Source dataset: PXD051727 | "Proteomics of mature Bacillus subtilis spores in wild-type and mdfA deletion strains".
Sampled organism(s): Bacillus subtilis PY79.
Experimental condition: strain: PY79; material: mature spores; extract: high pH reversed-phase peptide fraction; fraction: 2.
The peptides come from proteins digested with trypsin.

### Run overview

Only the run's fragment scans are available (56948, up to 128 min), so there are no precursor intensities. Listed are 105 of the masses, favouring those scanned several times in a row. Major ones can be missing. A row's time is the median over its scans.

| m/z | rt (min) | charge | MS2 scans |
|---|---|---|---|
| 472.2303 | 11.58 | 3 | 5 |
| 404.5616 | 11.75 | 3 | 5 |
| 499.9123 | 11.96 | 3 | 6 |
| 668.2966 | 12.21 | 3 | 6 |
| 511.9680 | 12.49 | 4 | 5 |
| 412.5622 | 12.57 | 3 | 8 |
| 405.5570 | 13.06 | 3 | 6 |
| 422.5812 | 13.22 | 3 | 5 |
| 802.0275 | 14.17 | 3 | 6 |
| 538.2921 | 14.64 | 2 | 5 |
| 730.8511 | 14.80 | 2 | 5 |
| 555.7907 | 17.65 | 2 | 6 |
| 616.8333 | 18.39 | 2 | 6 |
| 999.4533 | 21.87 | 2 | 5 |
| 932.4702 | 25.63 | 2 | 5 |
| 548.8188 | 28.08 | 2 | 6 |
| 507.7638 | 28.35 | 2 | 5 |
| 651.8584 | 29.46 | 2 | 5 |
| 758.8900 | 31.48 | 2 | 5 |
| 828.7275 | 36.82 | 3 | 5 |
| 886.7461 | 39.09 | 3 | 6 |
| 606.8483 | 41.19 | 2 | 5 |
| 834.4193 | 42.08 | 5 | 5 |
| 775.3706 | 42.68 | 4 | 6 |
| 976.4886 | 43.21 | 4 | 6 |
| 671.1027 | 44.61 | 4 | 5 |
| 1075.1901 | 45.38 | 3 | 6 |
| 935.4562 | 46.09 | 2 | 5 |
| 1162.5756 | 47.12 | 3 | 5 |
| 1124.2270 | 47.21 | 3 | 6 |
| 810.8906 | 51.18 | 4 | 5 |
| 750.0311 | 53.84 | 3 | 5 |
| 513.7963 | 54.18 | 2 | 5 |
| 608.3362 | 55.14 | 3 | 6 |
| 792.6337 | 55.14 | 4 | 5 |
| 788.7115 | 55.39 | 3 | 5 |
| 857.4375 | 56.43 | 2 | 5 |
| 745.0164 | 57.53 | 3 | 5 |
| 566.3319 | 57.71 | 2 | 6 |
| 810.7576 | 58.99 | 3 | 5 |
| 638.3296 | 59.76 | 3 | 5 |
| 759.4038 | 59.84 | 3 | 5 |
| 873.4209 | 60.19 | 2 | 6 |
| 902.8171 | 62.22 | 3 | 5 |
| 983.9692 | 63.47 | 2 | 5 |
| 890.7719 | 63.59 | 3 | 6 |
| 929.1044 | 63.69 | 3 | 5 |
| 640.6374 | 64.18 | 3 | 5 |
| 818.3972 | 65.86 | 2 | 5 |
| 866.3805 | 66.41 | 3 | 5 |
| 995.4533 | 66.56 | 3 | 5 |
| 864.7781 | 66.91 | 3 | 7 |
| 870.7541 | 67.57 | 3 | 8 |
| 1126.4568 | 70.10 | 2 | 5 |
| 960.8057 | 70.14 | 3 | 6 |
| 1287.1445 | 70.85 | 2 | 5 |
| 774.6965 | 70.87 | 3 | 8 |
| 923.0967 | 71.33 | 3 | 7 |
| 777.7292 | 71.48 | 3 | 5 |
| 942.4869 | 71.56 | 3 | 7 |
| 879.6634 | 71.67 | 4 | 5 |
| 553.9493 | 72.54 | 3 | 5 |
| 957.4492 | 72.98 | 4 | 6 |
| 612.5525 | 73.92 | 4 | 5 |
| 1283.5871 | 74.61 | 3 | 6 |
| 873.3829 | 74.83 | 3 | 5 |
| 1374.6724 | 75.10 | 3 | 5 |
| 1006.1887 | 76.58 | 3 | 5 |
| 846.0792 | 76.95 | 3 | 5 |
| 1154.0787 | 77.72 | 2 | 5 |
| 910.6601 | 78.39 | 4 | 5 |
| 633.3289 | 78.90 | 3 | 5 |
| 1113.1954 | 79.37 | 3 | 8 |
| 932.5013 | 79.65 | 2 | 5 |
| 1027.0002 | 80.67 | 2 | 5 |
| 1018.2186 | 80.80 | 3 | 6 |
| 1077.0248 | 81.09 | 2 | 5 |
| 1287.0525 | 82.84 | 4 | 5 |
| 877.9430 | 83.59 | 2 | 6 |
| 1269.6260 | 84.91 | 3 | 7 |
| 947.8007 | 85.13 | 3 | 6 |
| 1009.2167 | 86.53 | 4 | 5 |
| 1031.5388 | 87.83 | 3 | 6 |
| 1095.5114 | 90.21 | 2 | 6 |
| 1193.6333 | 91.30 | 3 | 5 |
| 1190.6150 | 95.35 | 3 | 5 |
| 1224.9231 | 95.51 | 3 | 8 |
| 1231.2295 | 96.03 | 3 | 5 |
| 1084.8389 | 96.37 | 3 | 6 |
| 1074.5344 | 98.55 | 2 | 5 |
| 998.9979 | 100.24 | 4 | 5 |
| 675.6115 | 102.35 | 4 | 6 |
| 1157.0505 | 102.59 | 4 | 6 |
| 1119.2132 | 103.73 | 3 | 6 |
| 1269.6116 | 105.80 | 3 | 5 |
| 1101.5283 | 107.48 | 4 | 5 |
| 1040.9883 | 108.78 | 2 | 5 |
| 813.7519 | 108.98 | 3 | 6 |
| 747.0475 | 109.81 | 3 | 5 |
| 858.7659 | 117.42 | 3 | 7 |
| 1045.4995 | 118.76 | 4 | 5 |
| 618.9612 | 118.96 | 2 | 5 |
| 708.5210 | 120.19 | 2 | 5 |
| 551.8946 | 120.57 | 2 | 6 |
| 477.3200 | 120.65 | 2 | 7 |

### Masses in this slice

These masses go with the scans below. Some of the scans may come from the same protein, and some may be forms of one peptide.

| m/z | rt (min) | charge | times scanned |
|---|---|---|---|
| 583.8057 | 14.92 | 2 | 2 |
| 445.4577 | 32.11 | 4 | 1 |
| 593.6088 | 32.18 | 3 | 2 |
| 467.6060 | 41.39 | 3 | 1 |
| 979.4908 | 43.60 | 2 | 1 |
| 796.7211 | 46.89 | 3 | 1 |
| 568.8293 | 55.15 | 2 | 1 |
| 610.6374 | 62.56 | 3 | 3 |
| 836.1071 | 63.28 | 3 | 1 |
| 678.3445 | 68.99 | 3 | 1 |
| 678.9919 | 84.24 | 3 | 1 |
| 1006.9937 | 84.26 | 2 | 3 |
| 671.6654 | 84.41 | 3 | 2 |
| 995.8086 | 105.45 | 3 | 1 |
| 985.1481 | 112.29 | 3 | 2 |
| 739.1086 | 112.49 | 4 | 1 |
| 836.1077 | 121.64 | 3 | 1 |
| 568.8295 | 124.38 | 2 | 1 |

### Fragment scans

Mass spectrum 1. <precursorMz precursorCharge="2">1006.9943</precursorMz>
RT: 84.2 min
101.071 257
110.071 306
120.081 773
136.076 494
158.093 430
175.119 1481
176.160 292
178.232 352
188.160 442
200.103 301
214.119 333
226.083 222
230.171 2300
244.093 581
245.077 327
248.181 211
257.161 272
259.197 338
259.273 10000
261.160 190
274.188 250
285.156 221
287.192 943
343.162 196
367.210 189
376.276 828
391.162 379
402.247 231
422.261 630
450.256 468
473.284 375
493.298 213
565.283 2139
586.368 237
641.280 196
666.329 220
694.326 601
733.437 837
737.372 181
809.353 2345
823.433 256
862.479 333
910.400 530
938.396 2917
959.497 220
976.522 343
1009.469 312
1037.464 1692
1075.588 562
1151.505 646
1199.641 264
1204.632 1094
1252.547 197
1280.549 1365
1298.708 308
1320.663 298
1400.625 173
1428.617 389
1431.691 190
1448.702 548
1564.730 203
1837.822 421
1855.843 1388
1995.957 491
Explained peaks:
y1 +R 175.119
y2 +V 274.188
y3 +Q 402.247
y4 +A 473.284
y5 +L 586.368
y6 +F 733.437
y7 +E 862.479
y8 +N 976.522
y9 +V 1075.588
y10 +E 1204.632
y12 +ED 1448.702
b1 +(tmt)-G 287.192
b2 +Y 450.256
b3 +D 565.283
b4 +E 694.326
b5 +D 809.353
b6 +E 938.396
b7 +V 1037.464
b8 +N 1151.505
b9 +E 1280.549
y1-NH3 158.093
y2-NH3 257.161
y8-NH3 959.497
a1 259.197
a2 422.261
a4 666.329
a6 910.400
a7 1009.469
a9 1252.547
AQ internal 200.103
VN internal 214.119
NE-H2O internal 226.083
NE internal 244.093
DE internal 245.077
FL internal 261.160
EVN internal 343.162
NEF internal 391.162
imm(Q) 101.071
imm(F) 120.081
imm(Y) 136.076
whole tag 230.171
Peptide: (tmt)-GYDEDEVNEFLAQVR - 99%

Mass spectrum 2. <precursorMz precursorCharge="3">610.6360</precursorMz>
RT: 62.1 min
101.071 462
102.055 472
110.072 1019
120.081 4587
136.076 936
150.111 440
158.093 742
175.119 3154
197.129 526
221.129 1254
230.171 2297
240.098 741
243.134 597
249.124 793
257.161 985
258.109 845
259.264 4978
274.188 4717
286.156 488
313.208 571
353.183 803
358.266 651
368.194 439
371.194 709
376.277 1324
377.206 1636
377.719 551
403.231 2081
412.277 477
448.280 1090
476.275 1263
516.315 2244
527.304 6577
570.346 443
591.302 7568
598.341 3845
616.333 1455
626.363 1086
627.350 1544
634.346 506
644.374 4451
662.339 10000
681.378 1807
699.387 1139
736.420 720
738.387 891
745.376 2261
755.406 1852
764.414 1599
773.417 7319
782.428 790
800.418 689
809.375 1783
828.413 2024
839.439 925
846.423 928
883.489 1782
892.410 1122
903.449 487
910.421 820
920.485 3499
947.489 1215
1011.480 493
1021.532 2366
Explained peaks:
y1 +R 175.119
y2 +V 274.188
y3 +E 403.231
y4 +I 516.315
y5 +Q 644.374
y6 +E 773.417
y7 +F 920.485
y8 +T 1021.532
b1 +(tmt)-M(ox) 377.206
b2 +V 476.275
b3 +D 591.302
b4 +A 662.339
b5 +M(ox) 809.375
b6 +T 910.421
y1-NH3 158.093
y2-NH3 257.161
y5-H2O 626.363
y5-NH3 627.350
y6-H2O 755.406
b2-CH4SO 412.277
b3-CH4SO 527.304
b4-CH4SO 598.341
b5-CH4SO 745.376
b6-CH4SO 846.423
b6-H2O 892.410
a2 448.280
a4 634.346
TF-CO internal 221.129
EQ-H2O internal 240.098
IE internal 243.134
TF internal 249.124
EQ internal 258.109
EQI-H2O internal 353.183
EQI internal 371.194
imm(Q) 101.071
imm(E) 102.055
imm(F) 120.081
whole tag 230.171
Peptide: (tmt)-M(ox)VDAM(ox)TFEQIEVR - 99%

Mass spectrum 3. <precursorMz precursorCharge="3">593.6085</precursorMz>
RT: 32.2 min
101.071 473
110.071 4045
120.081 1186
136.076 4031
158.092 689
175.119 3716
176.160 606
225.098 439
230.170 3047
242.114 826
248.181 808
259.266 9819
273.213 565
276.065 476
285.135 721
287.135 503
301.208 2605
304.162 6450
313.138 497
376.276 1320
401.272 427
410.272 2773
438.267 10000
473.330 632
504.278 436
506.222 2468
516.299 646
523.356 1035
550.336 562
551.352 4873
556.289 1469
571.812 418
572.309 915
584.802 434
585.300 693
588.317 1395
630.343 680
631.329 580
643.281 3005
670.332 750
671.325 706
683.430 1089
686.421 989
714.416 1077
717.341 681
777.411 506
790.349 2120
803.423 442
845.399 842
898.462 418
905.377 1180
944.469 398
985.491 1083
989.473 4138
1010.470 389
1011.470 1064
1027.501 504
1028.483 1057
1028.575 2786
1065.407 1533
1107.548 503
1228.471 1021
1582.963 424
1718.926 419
Explained peaks:
y1 +R 175.119
y2 +E 304.162
y4 +SD 506.222
y5 +H 643.281
y6 +F 790.349
y7 +D 905.377
y8 +C(cam) 1065.407
y9 +Y 1228.471
b1 +(tmt)-A 301.208
b2 +H 438.267
b3 +L 551.352
b4 +Y 714.416
b6 +C(cam)D 989.473
y1-NH3 158.092
y2-NH3 287.135
y5-H2O²⁺ 313.138
a1 273.213
a2 410.272
a3 523.356
a4 686.421
HS internal 225.098
C(cam)D internal 276.065
FH internal 285.135
imm(H) 110.071
imm(F) 120.081
imm(Y) 136.076
whole tag 230.170
Peptide: (tmt)-AHLYC(cam)DFHSDER - 99%

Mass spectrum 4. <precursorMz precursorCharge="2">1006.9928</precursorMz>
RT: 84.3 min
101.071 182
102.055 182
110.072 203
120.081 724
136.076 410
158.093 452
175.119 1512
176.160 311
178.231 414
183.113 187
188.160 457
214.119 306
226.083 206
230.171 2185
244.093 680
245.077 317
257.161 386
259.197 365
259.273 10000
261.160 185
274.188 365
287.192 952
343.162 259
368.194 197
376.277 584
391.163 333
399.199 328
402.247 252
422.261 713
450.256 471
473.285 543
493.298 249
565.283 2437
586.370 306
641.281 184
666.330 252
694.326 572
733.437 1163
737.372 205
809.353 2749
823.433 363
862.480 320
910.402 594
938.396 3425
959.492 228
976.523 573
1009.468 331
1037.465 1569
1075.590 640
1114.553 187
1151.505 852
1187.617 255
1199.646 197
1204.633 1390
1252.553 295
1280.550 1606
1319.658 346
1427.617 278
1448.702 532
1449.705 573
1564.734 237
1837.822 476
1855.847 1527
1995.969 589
The same precursor as scan 1 and at about the same time. The peaks in common include that scan's y4, y5, y6, y7, y8, y9, y10 and y12.
Explained peaks:
y1 +R 175.119
y2 +V 274.188
y3 +Q 402.247
y4 +A 473.285
y5 +L 586.370
y6 +F 733.437
y7 +E 862.480
y8 +N 976.523
y9 +V 1075.590
y10 +E 1204.633
y11 +D 1319.658
y12 +E 1448.702
b1 +(tmt)-G 287.192
b2 +Y 450.256
b3 +D 565.283
b4 +E 694.326
b5 +D 809.353
b6 +E 938.396
b7 +V 1037.465
b8 +N 1151.505
b9 +E 1280.550
b10 +F 1427.617
y1-NH3 158.093
y2-NH3 257.161
y8-NH3 959.492
y10-NH3 1187.617
a1 259.197
a2 422.261
a4 666.330
a6 910.402
a7 1009.468
a9 1252.553
VN internal 214.119
NE-H2O internal 226.083
NE internal 244.093
DE internal 245.077
FL internal 261.160
EVN internal 343.162
NEF internal 391.163
imm(Q) 101.071
imm(E) 102.055
imm(F) 120.081
imm(Y) 136.076
whole tag 230.171
y12 M+1 1449.705
Peptide: (tmt)-GYDEDEVNEFLAQVR - 99%

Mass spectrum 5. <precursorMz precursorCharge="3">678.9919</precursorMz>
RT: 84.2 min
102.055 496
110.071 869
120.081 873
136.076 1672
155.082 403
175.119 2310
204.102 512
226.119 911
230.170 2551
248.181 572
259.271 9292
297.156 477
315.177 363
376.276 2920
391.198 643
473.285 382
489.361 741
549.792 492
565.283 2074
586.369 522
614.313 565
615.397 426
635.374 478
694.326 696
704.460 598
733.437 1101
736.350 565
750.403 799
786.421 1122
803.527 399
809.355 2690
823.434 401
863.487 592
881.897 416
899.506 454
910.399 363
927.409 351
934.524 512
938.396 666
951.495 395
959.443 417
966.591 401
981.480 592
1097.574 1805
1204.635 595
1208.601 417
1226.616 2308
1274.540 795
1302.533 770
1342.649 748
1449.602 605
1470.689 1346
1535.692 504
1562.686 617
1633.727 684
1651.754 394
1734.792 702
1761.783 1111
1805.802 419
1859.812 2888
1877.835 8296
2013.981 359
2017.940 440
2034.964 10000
Explained peaks: no assignments
Peptide: unassigned

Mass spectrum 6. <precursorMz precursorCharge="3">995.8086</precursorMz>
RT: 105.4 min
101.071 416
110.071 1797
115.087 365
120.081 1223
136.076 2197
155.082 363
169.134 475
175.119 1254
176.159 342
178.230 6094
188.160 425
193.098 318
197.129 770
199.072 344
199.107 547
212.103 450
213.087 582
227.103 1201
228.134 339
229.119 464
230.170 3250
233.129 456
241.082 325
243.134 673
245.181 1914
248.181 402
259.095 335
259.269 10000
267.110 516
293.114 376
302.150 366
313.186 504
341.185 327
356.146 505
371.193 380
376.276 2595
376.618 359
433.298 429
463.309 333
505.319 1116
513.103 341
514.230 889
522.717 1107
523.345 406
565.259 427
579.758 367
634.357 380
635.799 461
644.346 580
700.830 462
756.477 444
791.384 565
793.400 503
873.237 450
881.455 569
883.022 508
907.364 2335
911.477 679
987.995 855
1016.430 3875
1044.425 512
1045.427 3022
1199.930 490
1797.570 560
Explained peaks:
y2 +K(tmt)E 505.319
y3 +E 634.357
b5 907.364
b6 +H 1044.425
b6²⁺ 522.717
b8²⁺ +LL 635.799
a6 1016.430
imm(H) 110.071
imm(F) 120.081
imm(Y) 136.076
whole tag 230.170
Peptide: (tmt)-NDDW(diox)DHLLEYEVDAVFEEK(tmt)E - 35%

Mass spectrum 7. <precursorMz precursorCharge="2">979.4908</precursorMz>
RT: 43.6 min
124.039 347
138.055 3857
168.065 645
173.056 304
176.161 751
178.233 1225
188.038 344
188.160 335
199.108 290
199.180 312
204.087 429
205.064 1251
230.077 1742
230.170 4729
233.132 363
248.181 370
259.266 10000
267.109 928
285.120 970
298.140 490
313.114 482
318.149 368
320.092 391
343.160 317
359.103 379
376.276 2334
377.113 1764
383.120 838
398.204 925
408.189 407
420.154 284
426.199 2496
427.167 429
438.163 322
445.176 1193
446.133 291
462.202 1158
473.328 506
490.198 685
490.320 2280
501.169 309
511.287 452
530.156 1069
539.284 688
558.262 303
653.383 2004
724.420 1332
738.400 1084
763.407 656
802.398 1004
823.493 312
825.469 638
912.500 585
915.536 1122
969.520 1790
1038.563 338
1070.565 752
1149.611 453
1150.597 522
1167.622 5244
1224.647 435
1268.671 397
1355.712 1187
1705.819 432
Explained peaks:
y1 +K(tmt) 376.276
y2 +N 490.320
y3 +Y 653.383
y4 +A 724.420
y5 +T 825.469
y6 +S 912.500
y7 +G 969.520
y8 +T 1070.565
y9 +P 1167.622
y10 +T 1268.671
y11 +S 1355.712
b2 +GD 173.056
b3 +G 230.077
b4 +M(ox) 377.113
b5 +I 490.198
y9-H2O 1149.611
y9-NH3 1150.597
b4-CH4SO 313.114
b4-H2O 359.103
b5-CH4SO 426.199
b6-CH4SO 539.284
a5 462.202
GM(ox)I internal 318.149
DGM(ox) internal 320.092
PTGS internal 343.160
whole tag 230.170
Peptide: GDGM(ox)IISTPTGSTAYNK(tmt) - 99%

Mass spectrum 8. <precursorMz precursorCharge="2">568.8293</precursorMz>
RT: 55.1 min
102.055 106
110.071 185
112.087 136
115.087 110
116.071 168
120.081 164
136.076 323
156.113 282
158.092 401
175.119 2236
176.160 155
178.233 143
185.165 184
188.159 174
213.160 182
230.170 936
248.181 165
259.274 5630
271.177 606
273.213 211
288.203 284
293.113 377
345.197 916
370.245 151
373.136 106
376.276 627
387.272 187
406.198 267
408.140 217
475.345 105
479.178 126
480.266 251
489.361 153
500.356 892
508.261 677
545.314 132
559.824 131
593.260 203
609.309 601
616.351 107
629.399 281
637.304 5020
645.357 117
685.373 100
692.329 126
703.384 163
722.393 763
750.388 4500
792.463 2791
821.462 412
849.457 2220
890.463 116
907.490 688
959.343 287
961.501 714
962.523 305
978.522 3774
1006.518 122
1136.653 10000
Explained peaks:
y1 +R 175.119
y2 +L 288.203
y3 +V 387.272
y4 +I 500.356
y5 +E 629.399
y6 +Y 792.463
b1 +(tmt)-D 345.197
b2 +Y 508.261
b3 +E 637.304
b4 +I 750.388
b5 +V 849.457
y1-NH3 158.092
y2-NH3 271.177
y3-NH3 370.245
a2 480.266
a3 609.309
a4 722.393
a5 821.462
precursor-H2O²⁺ 559.824
precursor 1136.653
IV-CO internal 185.165
IV internal 213.160
YE internal 293.113
YEI internal 406.198
imm(E) 102.055
imm(R-NH3) 112.087
imm(Y) 136.076
whole tag 230.170
Peptide: (tmt)-DYEIVLR - 99%

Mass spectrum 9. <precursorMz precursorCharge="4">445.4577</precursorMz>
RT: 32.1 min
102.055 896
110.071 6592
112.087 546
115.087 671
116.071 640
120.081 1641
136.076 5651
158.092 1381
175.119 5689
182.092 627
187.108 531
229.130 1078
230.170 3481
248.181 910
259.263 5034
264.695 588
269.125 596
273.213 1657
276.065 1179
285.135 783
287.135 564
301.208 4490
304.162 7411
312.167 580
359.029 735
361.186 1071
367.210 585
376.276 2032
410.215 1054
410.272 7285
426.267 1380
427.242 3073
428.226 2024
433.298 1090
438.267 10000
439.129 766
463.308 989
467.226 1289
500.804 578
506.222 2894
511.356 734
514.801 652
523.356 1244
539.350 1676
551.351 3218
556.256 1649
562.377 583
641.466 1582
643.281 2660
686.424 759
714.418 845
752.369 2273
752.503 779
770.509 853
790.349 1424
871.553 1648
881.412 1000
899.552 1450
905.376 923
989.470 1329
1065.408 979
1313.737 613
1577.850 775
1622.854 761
The same neutral mass as scan 3, in a different charge state and at about the same time. Shared peaks include that scan's b6, y1, y2, y4, y5, y6, y7 and y8.
Explained peaks:
y1 +R 175.119
y2 +E 304.162
y4 +SD 506.222
y5 +H 643.281
y6 +F 790.349
y7 +D 905.376
y8 +C(cam) 1065.408
b1 +(tmt)-A 301.208
b2 +H 438.267
b3 +L 551.351
b4 +Y 714.418
b6 +C(cam)D 989.470
y1-NH3 158.092
y2-NH3 287.135
a1 273.213
a2 410.272
a3 523.356
a4 686.424
C(cam)D internal 276.065
FH internal 285.135
YC(cam)D internal 439.129
imm(E) 102.055
imm(H) 110.071
imm(R-NH3) 112.087
imm(F) 120.081
imm(Y) 136.076
whole tag 230.170
Peptide: (tmt)-AHLYC(cam)DFHSDER - 99%

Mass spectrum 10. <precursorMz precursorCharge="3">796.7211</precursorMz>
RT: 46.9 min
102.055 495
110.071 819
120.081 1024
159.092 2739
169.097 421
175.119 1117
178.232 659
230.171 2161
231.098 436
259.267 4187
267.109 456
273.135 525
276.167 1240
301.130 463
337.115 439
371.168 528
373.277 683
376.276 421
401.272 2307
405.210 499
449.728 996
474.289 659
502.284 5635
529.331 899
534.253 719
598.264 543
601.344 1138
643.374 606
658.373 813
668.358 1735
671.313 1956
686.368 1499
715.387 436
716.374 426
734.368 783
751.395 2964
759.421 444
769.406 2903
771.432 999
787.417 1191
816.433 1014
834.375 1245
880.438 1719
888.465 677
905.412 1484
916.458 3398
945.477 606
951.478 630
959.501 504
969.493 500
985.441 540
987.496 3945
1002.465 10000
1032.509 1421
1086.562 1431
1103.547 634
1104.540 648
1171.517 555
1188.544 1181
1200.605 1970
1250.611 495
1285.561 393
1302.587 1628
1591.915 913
Explained peaks:
y1 +R 175.119
y2 +T 276.167
y3 +E 405.210
y4 +E 534.253
y5 +H 671.313
y6 +Y 834.375
y7 +A 905.412
y8 +P 1002.465
y9 +W 1188.544
y10 +N 1302.587
b3 +(tmt)-TGN 502.284
b5 +PS 686.368
b6 +T 787.417
b7 +E 916.458
b8 +A 987.496
b9 +V 1086.562
b10 +N 1200.605
y8-NH3 985.441
y9-NH3 1171.517
y10-NH3 1285.561
b5-H2O 668.358
b6-H2O 769.406
b8-H2O 969.493
a3 474.289
a5 658.373
a6 759.421
a7 888.465
a8 959.501
PA internal 169.097
TE internal 231.098
HE internal 267.109
NW-CO internal 273.135
NW internal 301.130
PAYHE internal 598.264
imm(E) 102.055
imm(H) 110.071
imm(W) 159.092
whole tag 230.171
Peptide: (tmt)-TGNPSTEAVNWPAYHEETR - 99%

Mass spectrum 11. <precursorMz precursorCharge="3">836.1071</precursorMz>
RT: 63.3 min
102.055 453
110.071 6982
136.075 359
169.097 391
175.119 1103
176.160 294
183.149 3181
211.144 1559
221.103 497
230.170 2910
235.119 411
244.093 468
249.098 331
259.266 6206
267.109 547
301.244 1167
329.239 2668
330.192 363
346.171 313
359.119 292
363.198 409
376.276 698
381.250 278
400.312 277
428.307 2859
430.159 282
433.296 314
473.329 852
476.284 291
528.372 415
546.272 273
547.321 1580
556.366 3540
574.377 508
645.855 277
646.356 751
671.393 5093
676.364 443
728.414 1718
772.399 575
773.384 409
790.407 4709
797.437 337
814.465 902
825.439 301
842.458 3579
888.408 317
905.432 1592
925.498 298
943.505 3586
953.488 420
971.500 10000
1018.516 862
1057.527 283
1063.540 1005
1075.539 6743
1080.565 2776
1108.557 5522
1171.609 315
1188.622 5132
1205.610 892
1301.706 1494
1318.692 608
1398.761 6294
Explained peaks:
y1 +R 175.119
y3 +ST 363.198
y4 +L 476.284
y5 +A 547.321
y6 +E 676.364
y7 +N 790.407
y8 +D 905.432
y9 +L 1018.516
y10 +G 1075.539
y11 +I 1188.622
y12 +I 1301.706
y13 +P 1398.761
b1 +(tmt)-V 329.239
b2 +V 428.307
b3 +Q 556.366
b4 +D 671.393
b5 +G 728.414
b6 +N 842.458
b7 +E 971.500
b8 +H 1108.557
b9 +P 1205.610
b10 +I 1318.692
y3-NH3 346.171
y7-H2O 772.399
y7-NH3 773.384
y8-NH3 888.408
y10-H2O 1057.527
b7-H2O 953.488
b8-NH3²⁺ 546.272
a1 301.244
a2 400.312
a3 528.372
a6 814.465
a7 943.505
a8 1080.565
PI-CO internal 183.149
PI internal 211.144
HP internal 235.119
QD internal 244.093
EH-H2O internal 249.098
EH internal 267.109
DNE internal 359.119
PIIG internal 381.250
DNEA internal 430.159
imm(E) 102.055
imm(H) 110.071
whole tag 230.170
Peptide: (tmt)-VVQDGNEHPIIGLDNEALSTR - 99%

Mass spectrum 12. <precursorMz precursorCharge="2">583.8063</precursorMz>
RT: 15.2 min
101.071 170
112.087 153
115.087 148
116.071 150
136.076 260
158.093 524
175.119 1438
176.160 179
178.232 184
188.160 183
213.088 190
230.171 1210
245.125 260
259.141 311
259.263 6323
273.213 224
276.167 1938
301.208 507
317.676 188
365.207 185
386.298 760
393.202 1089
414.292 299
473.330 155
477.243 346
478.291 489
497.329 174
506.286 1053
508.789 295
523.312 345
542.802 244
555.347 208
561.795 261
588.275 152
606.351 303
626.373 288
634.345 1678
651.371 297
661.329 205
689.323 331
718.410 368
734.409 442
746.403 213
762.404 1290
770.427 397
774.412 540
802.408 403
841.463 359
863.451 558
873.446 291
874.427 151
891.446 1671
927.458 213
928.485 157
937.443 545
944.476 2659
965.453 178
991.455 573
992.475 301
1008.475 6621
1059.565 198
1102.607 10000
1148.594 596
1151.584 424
Explained peaks:
y1 +R 175.119
y5 477.243
b1 +(tmt)-A 301.208
b2 +I 414.292
y1-NH3 158.093
y2-NH3 245.125
y6-H2O 588.275
y7-CH4SO 689.323
y8-CH4SO 802.408
b3-CH4SO 497.329
b4-CH4SO 626.373
b6-CH4SO 770.427
b7-CH4SO 841.463
a1 273.213
a2 386.298
imm(R-NH3) 112.087
whole tag 230.171
Peptide: (tmt)-AIM(ox)ESGASR - 90%

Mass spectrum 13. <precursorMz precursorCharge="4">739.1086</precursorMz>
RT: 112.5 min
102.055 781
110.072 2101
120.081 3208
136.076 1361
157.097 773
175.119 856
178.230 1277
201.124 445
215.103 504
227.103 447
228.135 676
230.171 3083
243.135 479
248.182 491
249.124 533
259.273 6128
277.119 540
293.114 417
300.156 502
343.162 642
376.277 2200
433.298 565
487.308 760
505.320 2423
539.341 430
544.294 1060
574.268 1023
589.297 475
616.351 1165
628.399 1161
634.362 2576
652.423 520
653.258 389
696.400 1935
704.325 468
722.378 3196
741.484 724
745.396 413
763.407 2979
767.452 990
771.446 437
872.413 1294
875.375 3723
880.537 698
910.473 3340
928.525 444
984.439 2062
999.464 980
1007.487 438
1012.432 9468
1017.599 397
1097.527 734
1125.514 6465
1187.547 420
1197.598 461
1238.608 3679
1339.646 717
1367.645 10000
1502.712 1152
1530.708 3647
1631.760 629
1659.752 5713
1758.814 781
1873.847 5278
Explained peaks:
y2 +K(tmt)E 505.320
y3 +E 634.362
y4 +E 763.407
y5 +F 910.473
b3 +(tmt)-NDD 574.268
b5 +WD 875.375
b6 +H 1012.432
b7 +L 1125.514
b8 +L 1238.608
b9 +E 1367.645
b10 +Y 1530.708
b11 +E 1659.752
b12 +V 1758.814
b13 +D 1873.847
y2-H2O 487.308
y3-H2O 616.351
y4-H2O 745.396
y8-H2O²⁺ 589.297
a6 984.439
a7 1097.527
a9 1339.646
a10 1502.712
a11 1631.760
VD internal 215.103
LE internal 243.135
FE-CO internal 249.124
FE internal 277.119
EY internal 293.114
imm(E) 102.055
imm(H) 110.072
imm(F) 120.081
imm(Y) 136.076
whole tag 230.171
Peptide: (tmt)-NDDWDHLLEYEVDAVFEEK(tmt)E - 99%
Another precursor seems to contribute: (tmt)-EANPNDEVVHIDLYK(tmt) (3+), giving y1 376.277, y2 539.341, b3 544.294, y3 652.423, y4 767.452, y5 880.537, b7 999.464, y6 1017.599, b9 1197.598

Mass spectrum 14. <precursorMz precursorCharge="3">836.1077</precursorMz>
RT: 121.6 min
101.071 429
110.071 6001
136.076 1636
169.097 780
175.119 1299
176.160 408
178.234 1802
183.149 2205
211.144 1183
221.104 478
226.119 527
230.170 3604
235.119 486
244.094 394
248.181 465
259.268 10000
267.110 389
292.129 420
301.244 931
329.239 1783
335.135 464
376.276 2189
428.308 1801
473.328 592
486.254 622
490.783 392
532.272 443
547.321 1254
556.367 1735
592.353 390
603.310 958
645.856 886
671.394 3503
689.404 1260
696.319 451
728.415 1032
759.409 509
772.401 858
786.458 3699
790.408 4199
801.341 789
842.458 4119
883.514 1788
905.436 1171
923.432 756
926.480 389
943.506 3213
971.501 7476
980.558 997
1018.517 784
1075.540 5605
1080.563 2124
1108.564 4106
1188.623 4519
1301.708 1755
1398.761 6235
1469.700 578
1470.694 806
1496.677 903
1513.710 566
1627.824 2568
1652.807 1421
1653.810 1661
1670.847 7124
Same precursor as scan 11, but 58 min later. Recurring here: that scan's y5, y7, y8, y9, y10, y11, y12 and y13.
Explained peaks:
y1 +R 175.119
y5 547.321
y7 +NE 790.408
y8 +D 905.436
y9 +L 1018.517
y10 +G 1075.540
y11 +I 1188.623
y12 +I 1301.708
y13 +P 1398.761
b1 +(tmt)-V 329.239
b2 +V 428.308
b3 +Q 556.367
b4 +D 671.394
b5 +G 728.415
b6 +N 842.458
b7 +E 971.501
b8 +H 1108.564
b9²⁺ +P 603.310
y7-H2O 772.401
y14-H2O²⁺ 759.409
a1 301.244
a7 943.506
a8 1080.563
PI-CO internal 183.149
PI internal 211.144
HP internal 235.119
QD internal 244.094
EH internal 267.110
imm(Q) 101.071
imm(H) 110.071
whole tag 230.170
Peptide: (tmt)-VVQDGNEHPIIGLDNEALSTR - 99%

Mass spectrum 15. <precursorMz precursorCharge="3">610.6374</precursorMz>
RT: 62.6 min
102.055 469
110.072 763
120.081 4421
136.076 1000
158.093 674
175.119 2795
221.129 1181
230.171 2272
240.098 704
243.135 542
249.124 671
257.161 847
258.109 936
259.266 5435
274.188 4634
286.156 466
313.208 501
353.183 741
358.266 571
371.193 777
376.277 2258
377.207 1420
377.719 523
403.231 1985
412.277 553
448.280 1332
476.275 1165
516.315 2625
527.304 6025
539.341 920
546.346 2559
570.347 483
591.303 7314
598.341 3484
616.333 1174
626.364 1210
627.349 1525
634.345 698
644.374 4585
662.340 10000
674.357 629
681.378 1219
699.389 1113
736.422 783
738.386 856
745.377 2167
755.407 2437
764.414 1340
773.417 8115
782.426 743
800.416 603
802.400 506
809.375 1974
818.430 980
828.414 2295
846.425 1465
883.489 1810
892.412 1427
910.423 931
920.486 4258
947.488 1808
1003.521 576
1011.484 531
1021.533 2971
The same precursor as scan 2 and at about the same time. The peaks in common include scan 2's y1, y2, y3, y4, y5, y6, y7 and y8.
Explained peaks:
y1 +R 175.119
y2 +V 274.188
y3 +E 403.231
y4 +I 516.315
y5 +Q 644.374
y6 +E 773.417
y7 +F 920.486
y8 +T 1021.533
b1 +(tmt)-M(ox) 377.207
b2 +V 476.275
b3 +D 591.303
b4 +A 662.340
b5 +M(ox) 809.375
b6 +T 910.423
y1-NH3 158.093
y2-NH3 257.161
y5-H2O 626.364
y5-NH3 627.349
y6-H2O 755.407
y8-H2O 1003.521
b2-CH4SO 412.277
b3-CH4SO 527.304
b4-CH4SO 598.341
b5-CH4SO 745.377
b6-CH4SO 846.425
b6-H2O 892.412
a2 448.280
a4 634.345
TF-CO internal 221.129
EQ-H2O internal 240.098
IE internal 243.135
TF internal 249.124
EQ internal 258.109
EQI-H2O internal 353.183
EQI internal 371.193
imm(E) 102.055
imm(F) 120.081
whole tag 230.171
Peptide: (tmt)-M(ox)VDAM(ox)TFEQIEVR - 99%

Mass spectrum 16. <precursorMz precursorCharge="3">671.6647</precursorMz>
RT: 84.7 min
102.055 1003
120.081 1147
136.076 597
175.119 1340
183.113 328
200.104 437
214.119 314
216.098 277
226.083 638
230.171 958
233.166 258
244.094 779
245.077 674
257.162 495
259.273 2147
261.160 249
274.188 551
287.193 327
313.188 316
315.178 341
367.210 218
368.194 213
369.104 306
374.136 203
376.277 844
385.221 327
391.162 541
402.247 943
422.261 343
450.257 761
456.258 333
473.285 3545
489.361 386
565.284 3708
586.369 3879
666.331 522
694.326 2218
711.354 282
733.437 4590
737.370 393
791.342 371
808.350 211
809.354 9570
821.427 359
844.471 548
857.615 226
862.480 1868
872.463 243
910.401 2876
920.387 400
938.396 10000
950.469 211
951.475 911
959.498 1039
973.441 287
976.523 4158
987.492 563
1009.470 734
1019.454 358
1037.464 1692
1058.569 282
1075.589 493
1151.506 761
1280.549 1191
The same neutral mass as scan 4, at another charge and at about the same time. Shared peaks include that scan's y2, y3, y4, y5, y6, y7, y8 and y9.
Explained peaks:
y1 +R 175.119
y2 +V 274.188
y3 +Q 402.247
y4 +A 473.285
y5 +L 586.369
y6 +F 733.437
y7 +E 862.480
y8 +N 976.523
y9 +V 1075.589
b1 +(tmt)-G 287.193
b2 +Y 450.257
b3 +D 565.284
b4 +E 694.326
b5 +D 809.354
b6 +E 938.396
b7 +V 1037.464
b8 +N 1151.506
b9 +E 1280.549
y2-NH3 257.162
y3-NH3 385.221
y4-NH3 456.258
y7-H2O 844.471
y8-NH3 959.498
y9-NH3 1058.569
b5-H2O 791.342
b6-H2O 920.387
b7-H2O 1019.454
a2 422.261
a4 666.331
a6 910.401
a7 1009.470
AQ internal 200.104
VN internal 214.119
NE-CO internal 216.098
NE-H2O internal 226.083
FL-CO internal 233.166
NE internal 244.094
DE internal 245.077
FL internal 261.160
LAQ internal 313.188
NEF internal 391.162
imm(E) 102.055
imm(F) 120.081
imm(Y) 136.076
whole tag 230.171
Peptide: (tmt)-GYDEDEVNEFLAQVR - 99%

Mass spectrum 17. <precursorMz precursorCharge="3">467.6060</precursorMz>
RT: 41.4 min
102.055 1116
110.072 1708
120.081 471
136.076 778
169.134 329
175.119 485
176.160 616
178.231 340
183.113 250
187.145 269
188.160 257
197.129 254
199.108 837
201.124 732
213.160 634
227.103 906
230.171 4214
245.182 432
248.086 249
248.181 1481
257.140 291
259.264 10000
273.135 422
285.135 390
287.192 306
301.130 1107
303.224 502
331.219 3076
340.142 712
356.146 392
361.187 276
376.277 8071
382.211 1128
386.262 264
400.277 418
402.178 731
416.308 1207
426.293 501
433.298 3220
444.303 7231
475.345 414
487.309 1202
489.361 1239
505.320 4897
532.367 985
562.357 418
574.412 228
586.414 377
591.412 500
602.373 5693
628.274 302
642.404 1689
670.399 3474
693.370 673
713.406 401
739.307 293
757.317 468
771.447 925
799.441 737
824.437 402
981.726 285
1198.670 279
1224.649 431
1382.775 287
Explained peaks:
y1 +K(tmt) 376.277
y2 +E 505.320
y3 +P 602.373
b1 +(tmt)-T 331.219
b2 +L 444.303
b4 +PE 670.399
b5 +E 799.441
y2-H2O 487.309
y4-H2O 713.406
b2-H2O 426.293
a1 303.224
a2 416.308
a4 642.404
a5 771.447
PE-CO internal 199.108
PE internal 227.103
PEE internal 356.146
imm(E) 102.055
whole tag 230.171
Peptide: (tmt)-TLPEEPEK(tmt) - 99%

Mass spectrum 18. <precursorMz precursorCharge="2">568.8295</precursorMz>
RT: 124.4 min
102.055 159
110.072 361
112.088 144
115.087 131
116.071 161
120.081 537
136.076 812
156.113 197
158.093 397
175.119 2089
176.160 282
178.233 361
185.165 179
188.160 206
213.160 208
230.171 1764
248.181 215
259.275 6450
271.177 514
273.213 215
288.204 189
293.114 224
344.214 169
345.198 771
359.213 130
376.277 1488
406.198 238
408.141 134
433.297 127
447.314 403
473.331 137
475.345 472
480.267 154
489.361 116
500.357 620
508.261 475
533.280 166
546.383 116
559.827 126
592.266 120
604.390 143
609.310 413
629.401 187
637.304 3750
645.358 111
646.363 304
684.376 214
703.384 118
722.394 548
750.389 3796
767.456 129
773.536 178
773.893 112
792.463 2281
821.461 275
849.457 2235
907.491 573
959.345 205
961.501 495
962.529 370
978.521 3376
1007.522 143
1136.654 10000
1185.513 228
Same precursor as scan 8, but 69 min later. Recurring here: that scan's b3, b4, b5, y1, y2, y4, y5 and y6.
Explained peaks:
y1 +R 175.119
y2 +L 288.204
y4 +IV 500.357
y5 +E 629.401
y6 +Y 792.463
b1 +(tmt)-D 345.198
b2 +Y 508.261
b3 +E 637.304
b4 +I 750.389
b5 +V 849.457
y1-NH3 158.093
y2-NH3 271.177
a2 480.267
a3 609.310
a4 722.394
a5 821.461
precursor-H2O²⁺ 559.827
precursor 1136.654
YEI internal 406.198
imm(E) 102.055
imm(R-NH3) 112.088
imm(Y) 136.076
whole tag 230.171
Peptide: (tmt)-DYEIVLR - 99%

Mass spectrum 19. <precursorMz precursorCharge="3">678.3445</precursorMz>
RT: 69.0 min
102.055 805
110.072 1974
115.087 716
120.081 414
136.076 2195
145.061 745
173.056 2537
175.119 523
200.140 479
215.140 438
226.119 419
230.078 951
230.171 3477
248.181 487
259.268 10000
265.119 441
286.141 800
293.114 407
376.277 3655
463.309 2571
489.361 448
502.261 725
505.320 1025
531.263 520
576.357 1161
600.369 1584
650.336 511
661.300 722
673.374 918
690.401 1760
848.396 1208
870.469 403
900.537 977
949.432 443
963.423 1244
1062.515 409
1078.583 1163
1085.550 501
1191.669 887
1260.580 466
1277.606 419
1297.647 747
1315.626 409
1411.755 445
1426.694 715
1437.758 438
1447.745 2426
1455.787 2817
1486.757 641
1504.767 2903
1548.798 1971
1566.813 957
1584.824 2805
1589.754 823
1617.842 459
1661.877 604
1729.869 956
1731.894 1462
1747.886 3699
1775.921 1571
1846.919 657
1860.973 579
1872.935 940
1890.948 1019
Explained peaks: no assignments
Peptide: unassigned

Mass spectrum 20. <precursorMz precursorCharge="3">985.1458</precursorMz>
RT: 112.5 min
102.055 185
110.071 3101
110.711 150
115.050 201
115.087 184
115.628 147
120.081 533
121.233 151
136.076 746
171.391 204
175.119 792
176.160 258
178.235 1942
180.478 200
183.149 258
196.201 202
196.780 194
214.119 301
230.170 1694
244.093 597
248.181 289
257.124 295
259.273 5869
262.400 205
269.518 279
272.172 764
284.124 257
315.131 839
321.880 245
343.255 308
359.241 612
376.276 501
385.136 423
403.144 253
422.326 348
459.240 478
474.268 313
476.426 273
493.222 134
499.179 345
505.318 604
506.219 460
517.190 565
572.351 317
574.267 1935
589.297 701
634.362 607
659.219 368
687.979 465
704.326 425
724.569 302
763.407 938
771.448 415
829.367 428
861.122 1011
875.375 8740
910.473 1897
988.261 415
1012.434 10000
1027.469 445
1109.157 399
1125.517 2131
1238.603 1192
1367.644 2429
Same neutral mass as scan 13, in a different charge state and at about the same time. Shared peaks include scan 13's b6, b7, b8, b9, y2, y3, y4 and y5.
Explained peaks:
y2 +K(tmt)E 505.318
y3 +E 634.362
y4 +E 763.407
y5 +F 910.473
b2 +(tmt)-ND 459.240
b3 +D 574.267
b5 +WD 875.375
b6 +H 1012.434
b7 +L 1125.517
b8 +L 1238.603
b9 +E 1367.644
y8-H2O²⁺ 589.297
imm(E) 102.055
imm(H) 110.071
imm(F) 120.081
imm(Y) 136.076
whole tag 230.170
Peptide: (tmt)-NDDWDHLLEYEVDAVFEEK(tmt)E - 99%

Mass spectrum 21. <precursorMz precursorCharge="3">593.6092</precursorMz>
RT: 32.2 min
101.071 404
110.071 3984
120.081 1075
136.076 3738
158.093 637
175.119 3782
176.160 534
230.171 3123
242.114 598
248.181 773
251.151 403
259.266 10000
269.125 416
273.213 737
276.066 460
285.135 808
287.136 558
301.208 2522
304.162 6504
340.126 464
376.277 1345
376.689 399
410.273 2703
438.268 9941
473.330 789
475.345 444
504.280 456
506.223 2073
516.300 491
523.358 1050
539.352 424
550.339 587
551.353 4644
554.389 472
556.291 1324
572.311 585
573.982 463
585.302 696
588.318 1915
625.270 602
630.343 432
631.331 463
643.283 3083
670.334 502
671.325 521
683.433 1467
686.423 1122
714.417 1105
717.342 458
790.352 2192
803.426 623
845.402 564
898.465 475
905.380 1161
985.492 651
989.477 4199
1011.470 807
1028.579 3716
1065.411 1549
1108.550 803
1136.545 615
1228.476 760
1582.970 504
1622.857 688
Same precursor as scan 3 and at about the same time. Recurring here: scan 3's y1, y2, y4, y5, y6, y7, y8 and y9.
Explained peaks:
y1 +R 175.119
y2 +E 304.162
y4 +SD 506.223
y5 +H 643.283
y6 +F 790.352
y7 +D 905.380
y8 +C(cam) 1065.411
y9 +Y 1228.476
b1 +(tmt)-A 301.208
b2 +H 438.268
b3 +L 551.353
b4 +Y 714.417
b6 +C(cam)D 989.477
b7 +F 1136.545
y1-NH3 158.093
y2-NH3 287.136
y5-H2O 625.270
a1 273.213
a2 410.273
a3 523.358
a4 686.423
a7 1108.550
HL internal 251.151
C(cam)D internal 276.066
FH internal 285.135
HSD internal 340.126
imm(H) 110.071
imm(F) 120.081
imm(Y) 136.076
whole tag 230.171
Peptide: (tmt)-AHLYC(cam)DFHSDER - 99%

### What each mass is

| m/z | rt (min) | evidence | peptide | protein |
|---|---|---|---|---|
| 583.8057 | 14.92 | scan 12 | (tmt)-AIM(ox)ESGASR | pnbA |
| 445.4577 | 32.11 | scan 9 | (tmt)-AHLYC(cam)DFHSDER | nadK2 |
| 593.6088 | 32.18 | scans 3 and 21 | (tmt)-AHLYC(cam)DFHSDER | nadK2 |
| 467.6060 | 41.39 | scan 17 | (tmt)-TLPEEPEK(tmt) | pnbA |
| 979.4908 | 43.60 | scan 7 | GDGM(ox)IISTPTGSTAYNK(tmt) | nadK2 |
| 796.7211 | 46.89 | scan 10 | (tmt)-TGNPSTEAVNWPAYHEETR | pnbA |
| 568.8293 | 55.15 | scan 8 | (tmt)-DYEIVLR | divIVA |
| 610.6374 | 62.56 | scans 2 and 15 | (tmt)-M(ox)VDAM(ox)TFEQIEVR | nadK2 |
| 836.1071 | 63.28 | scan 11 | (tmt)-VVQDGNEHPIIGLDNEALSTR | nadK2 |
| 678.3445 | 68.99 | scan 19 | unknown | - |
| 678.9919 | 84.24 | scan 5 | unknown | - |
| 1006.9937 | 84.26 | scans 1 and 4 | (tmt)-GYDEDEVNEFLAQVR | divIVA |
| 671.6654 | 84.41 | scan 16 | (tmt)-GYDEDEVNEFLAQVR | divIVA |
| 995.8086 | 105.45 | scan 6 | (tmt)-NDDW(diox)DHLLEYEVDAVFEEK(tmt)E (only a guess) | divIVA, if the peptide is right |
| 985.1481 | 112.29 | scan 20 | (tmt)-NDDWDHLLEYEVDAVFEEK(tmt)E | divIVA |
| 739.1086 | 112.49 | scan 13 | (tmt)-NDDWDHLLEYEVDAVFEEK(tmt)E | divIVA |
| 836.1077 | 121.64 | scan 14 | (tmt)-VVQDGNEHPIIGLDNEALSTR | nadK2 |
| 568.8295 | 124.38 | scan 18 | (tmt)-DYEIVLR | divIVA |

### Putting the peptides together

- Scans 1, 4, 8, 13, 16, 18 and 20: 3 peptides of Septum site-determining protein DivIVA (divIVA, P71021). These scans cover residues 19-33, 35-41 and 145-164 of its 164 residues. Scan 6 may belong here too.
- Scans 2, 3, 7, 9, 11, 14, 15 and 21: 4 peptides of NAD kinase 2 (nadK2, O34934). These scans cover residues 79-90, 93-105, 152-168 and 214-234 of its 267 residues.
- Scans 10, 12 and 17: 3 peptides of Para-nitrobenzyl esterase (pnbA, P37967). These scans cover residues 211-219, 283-290 and 442-460 of its 489 residues.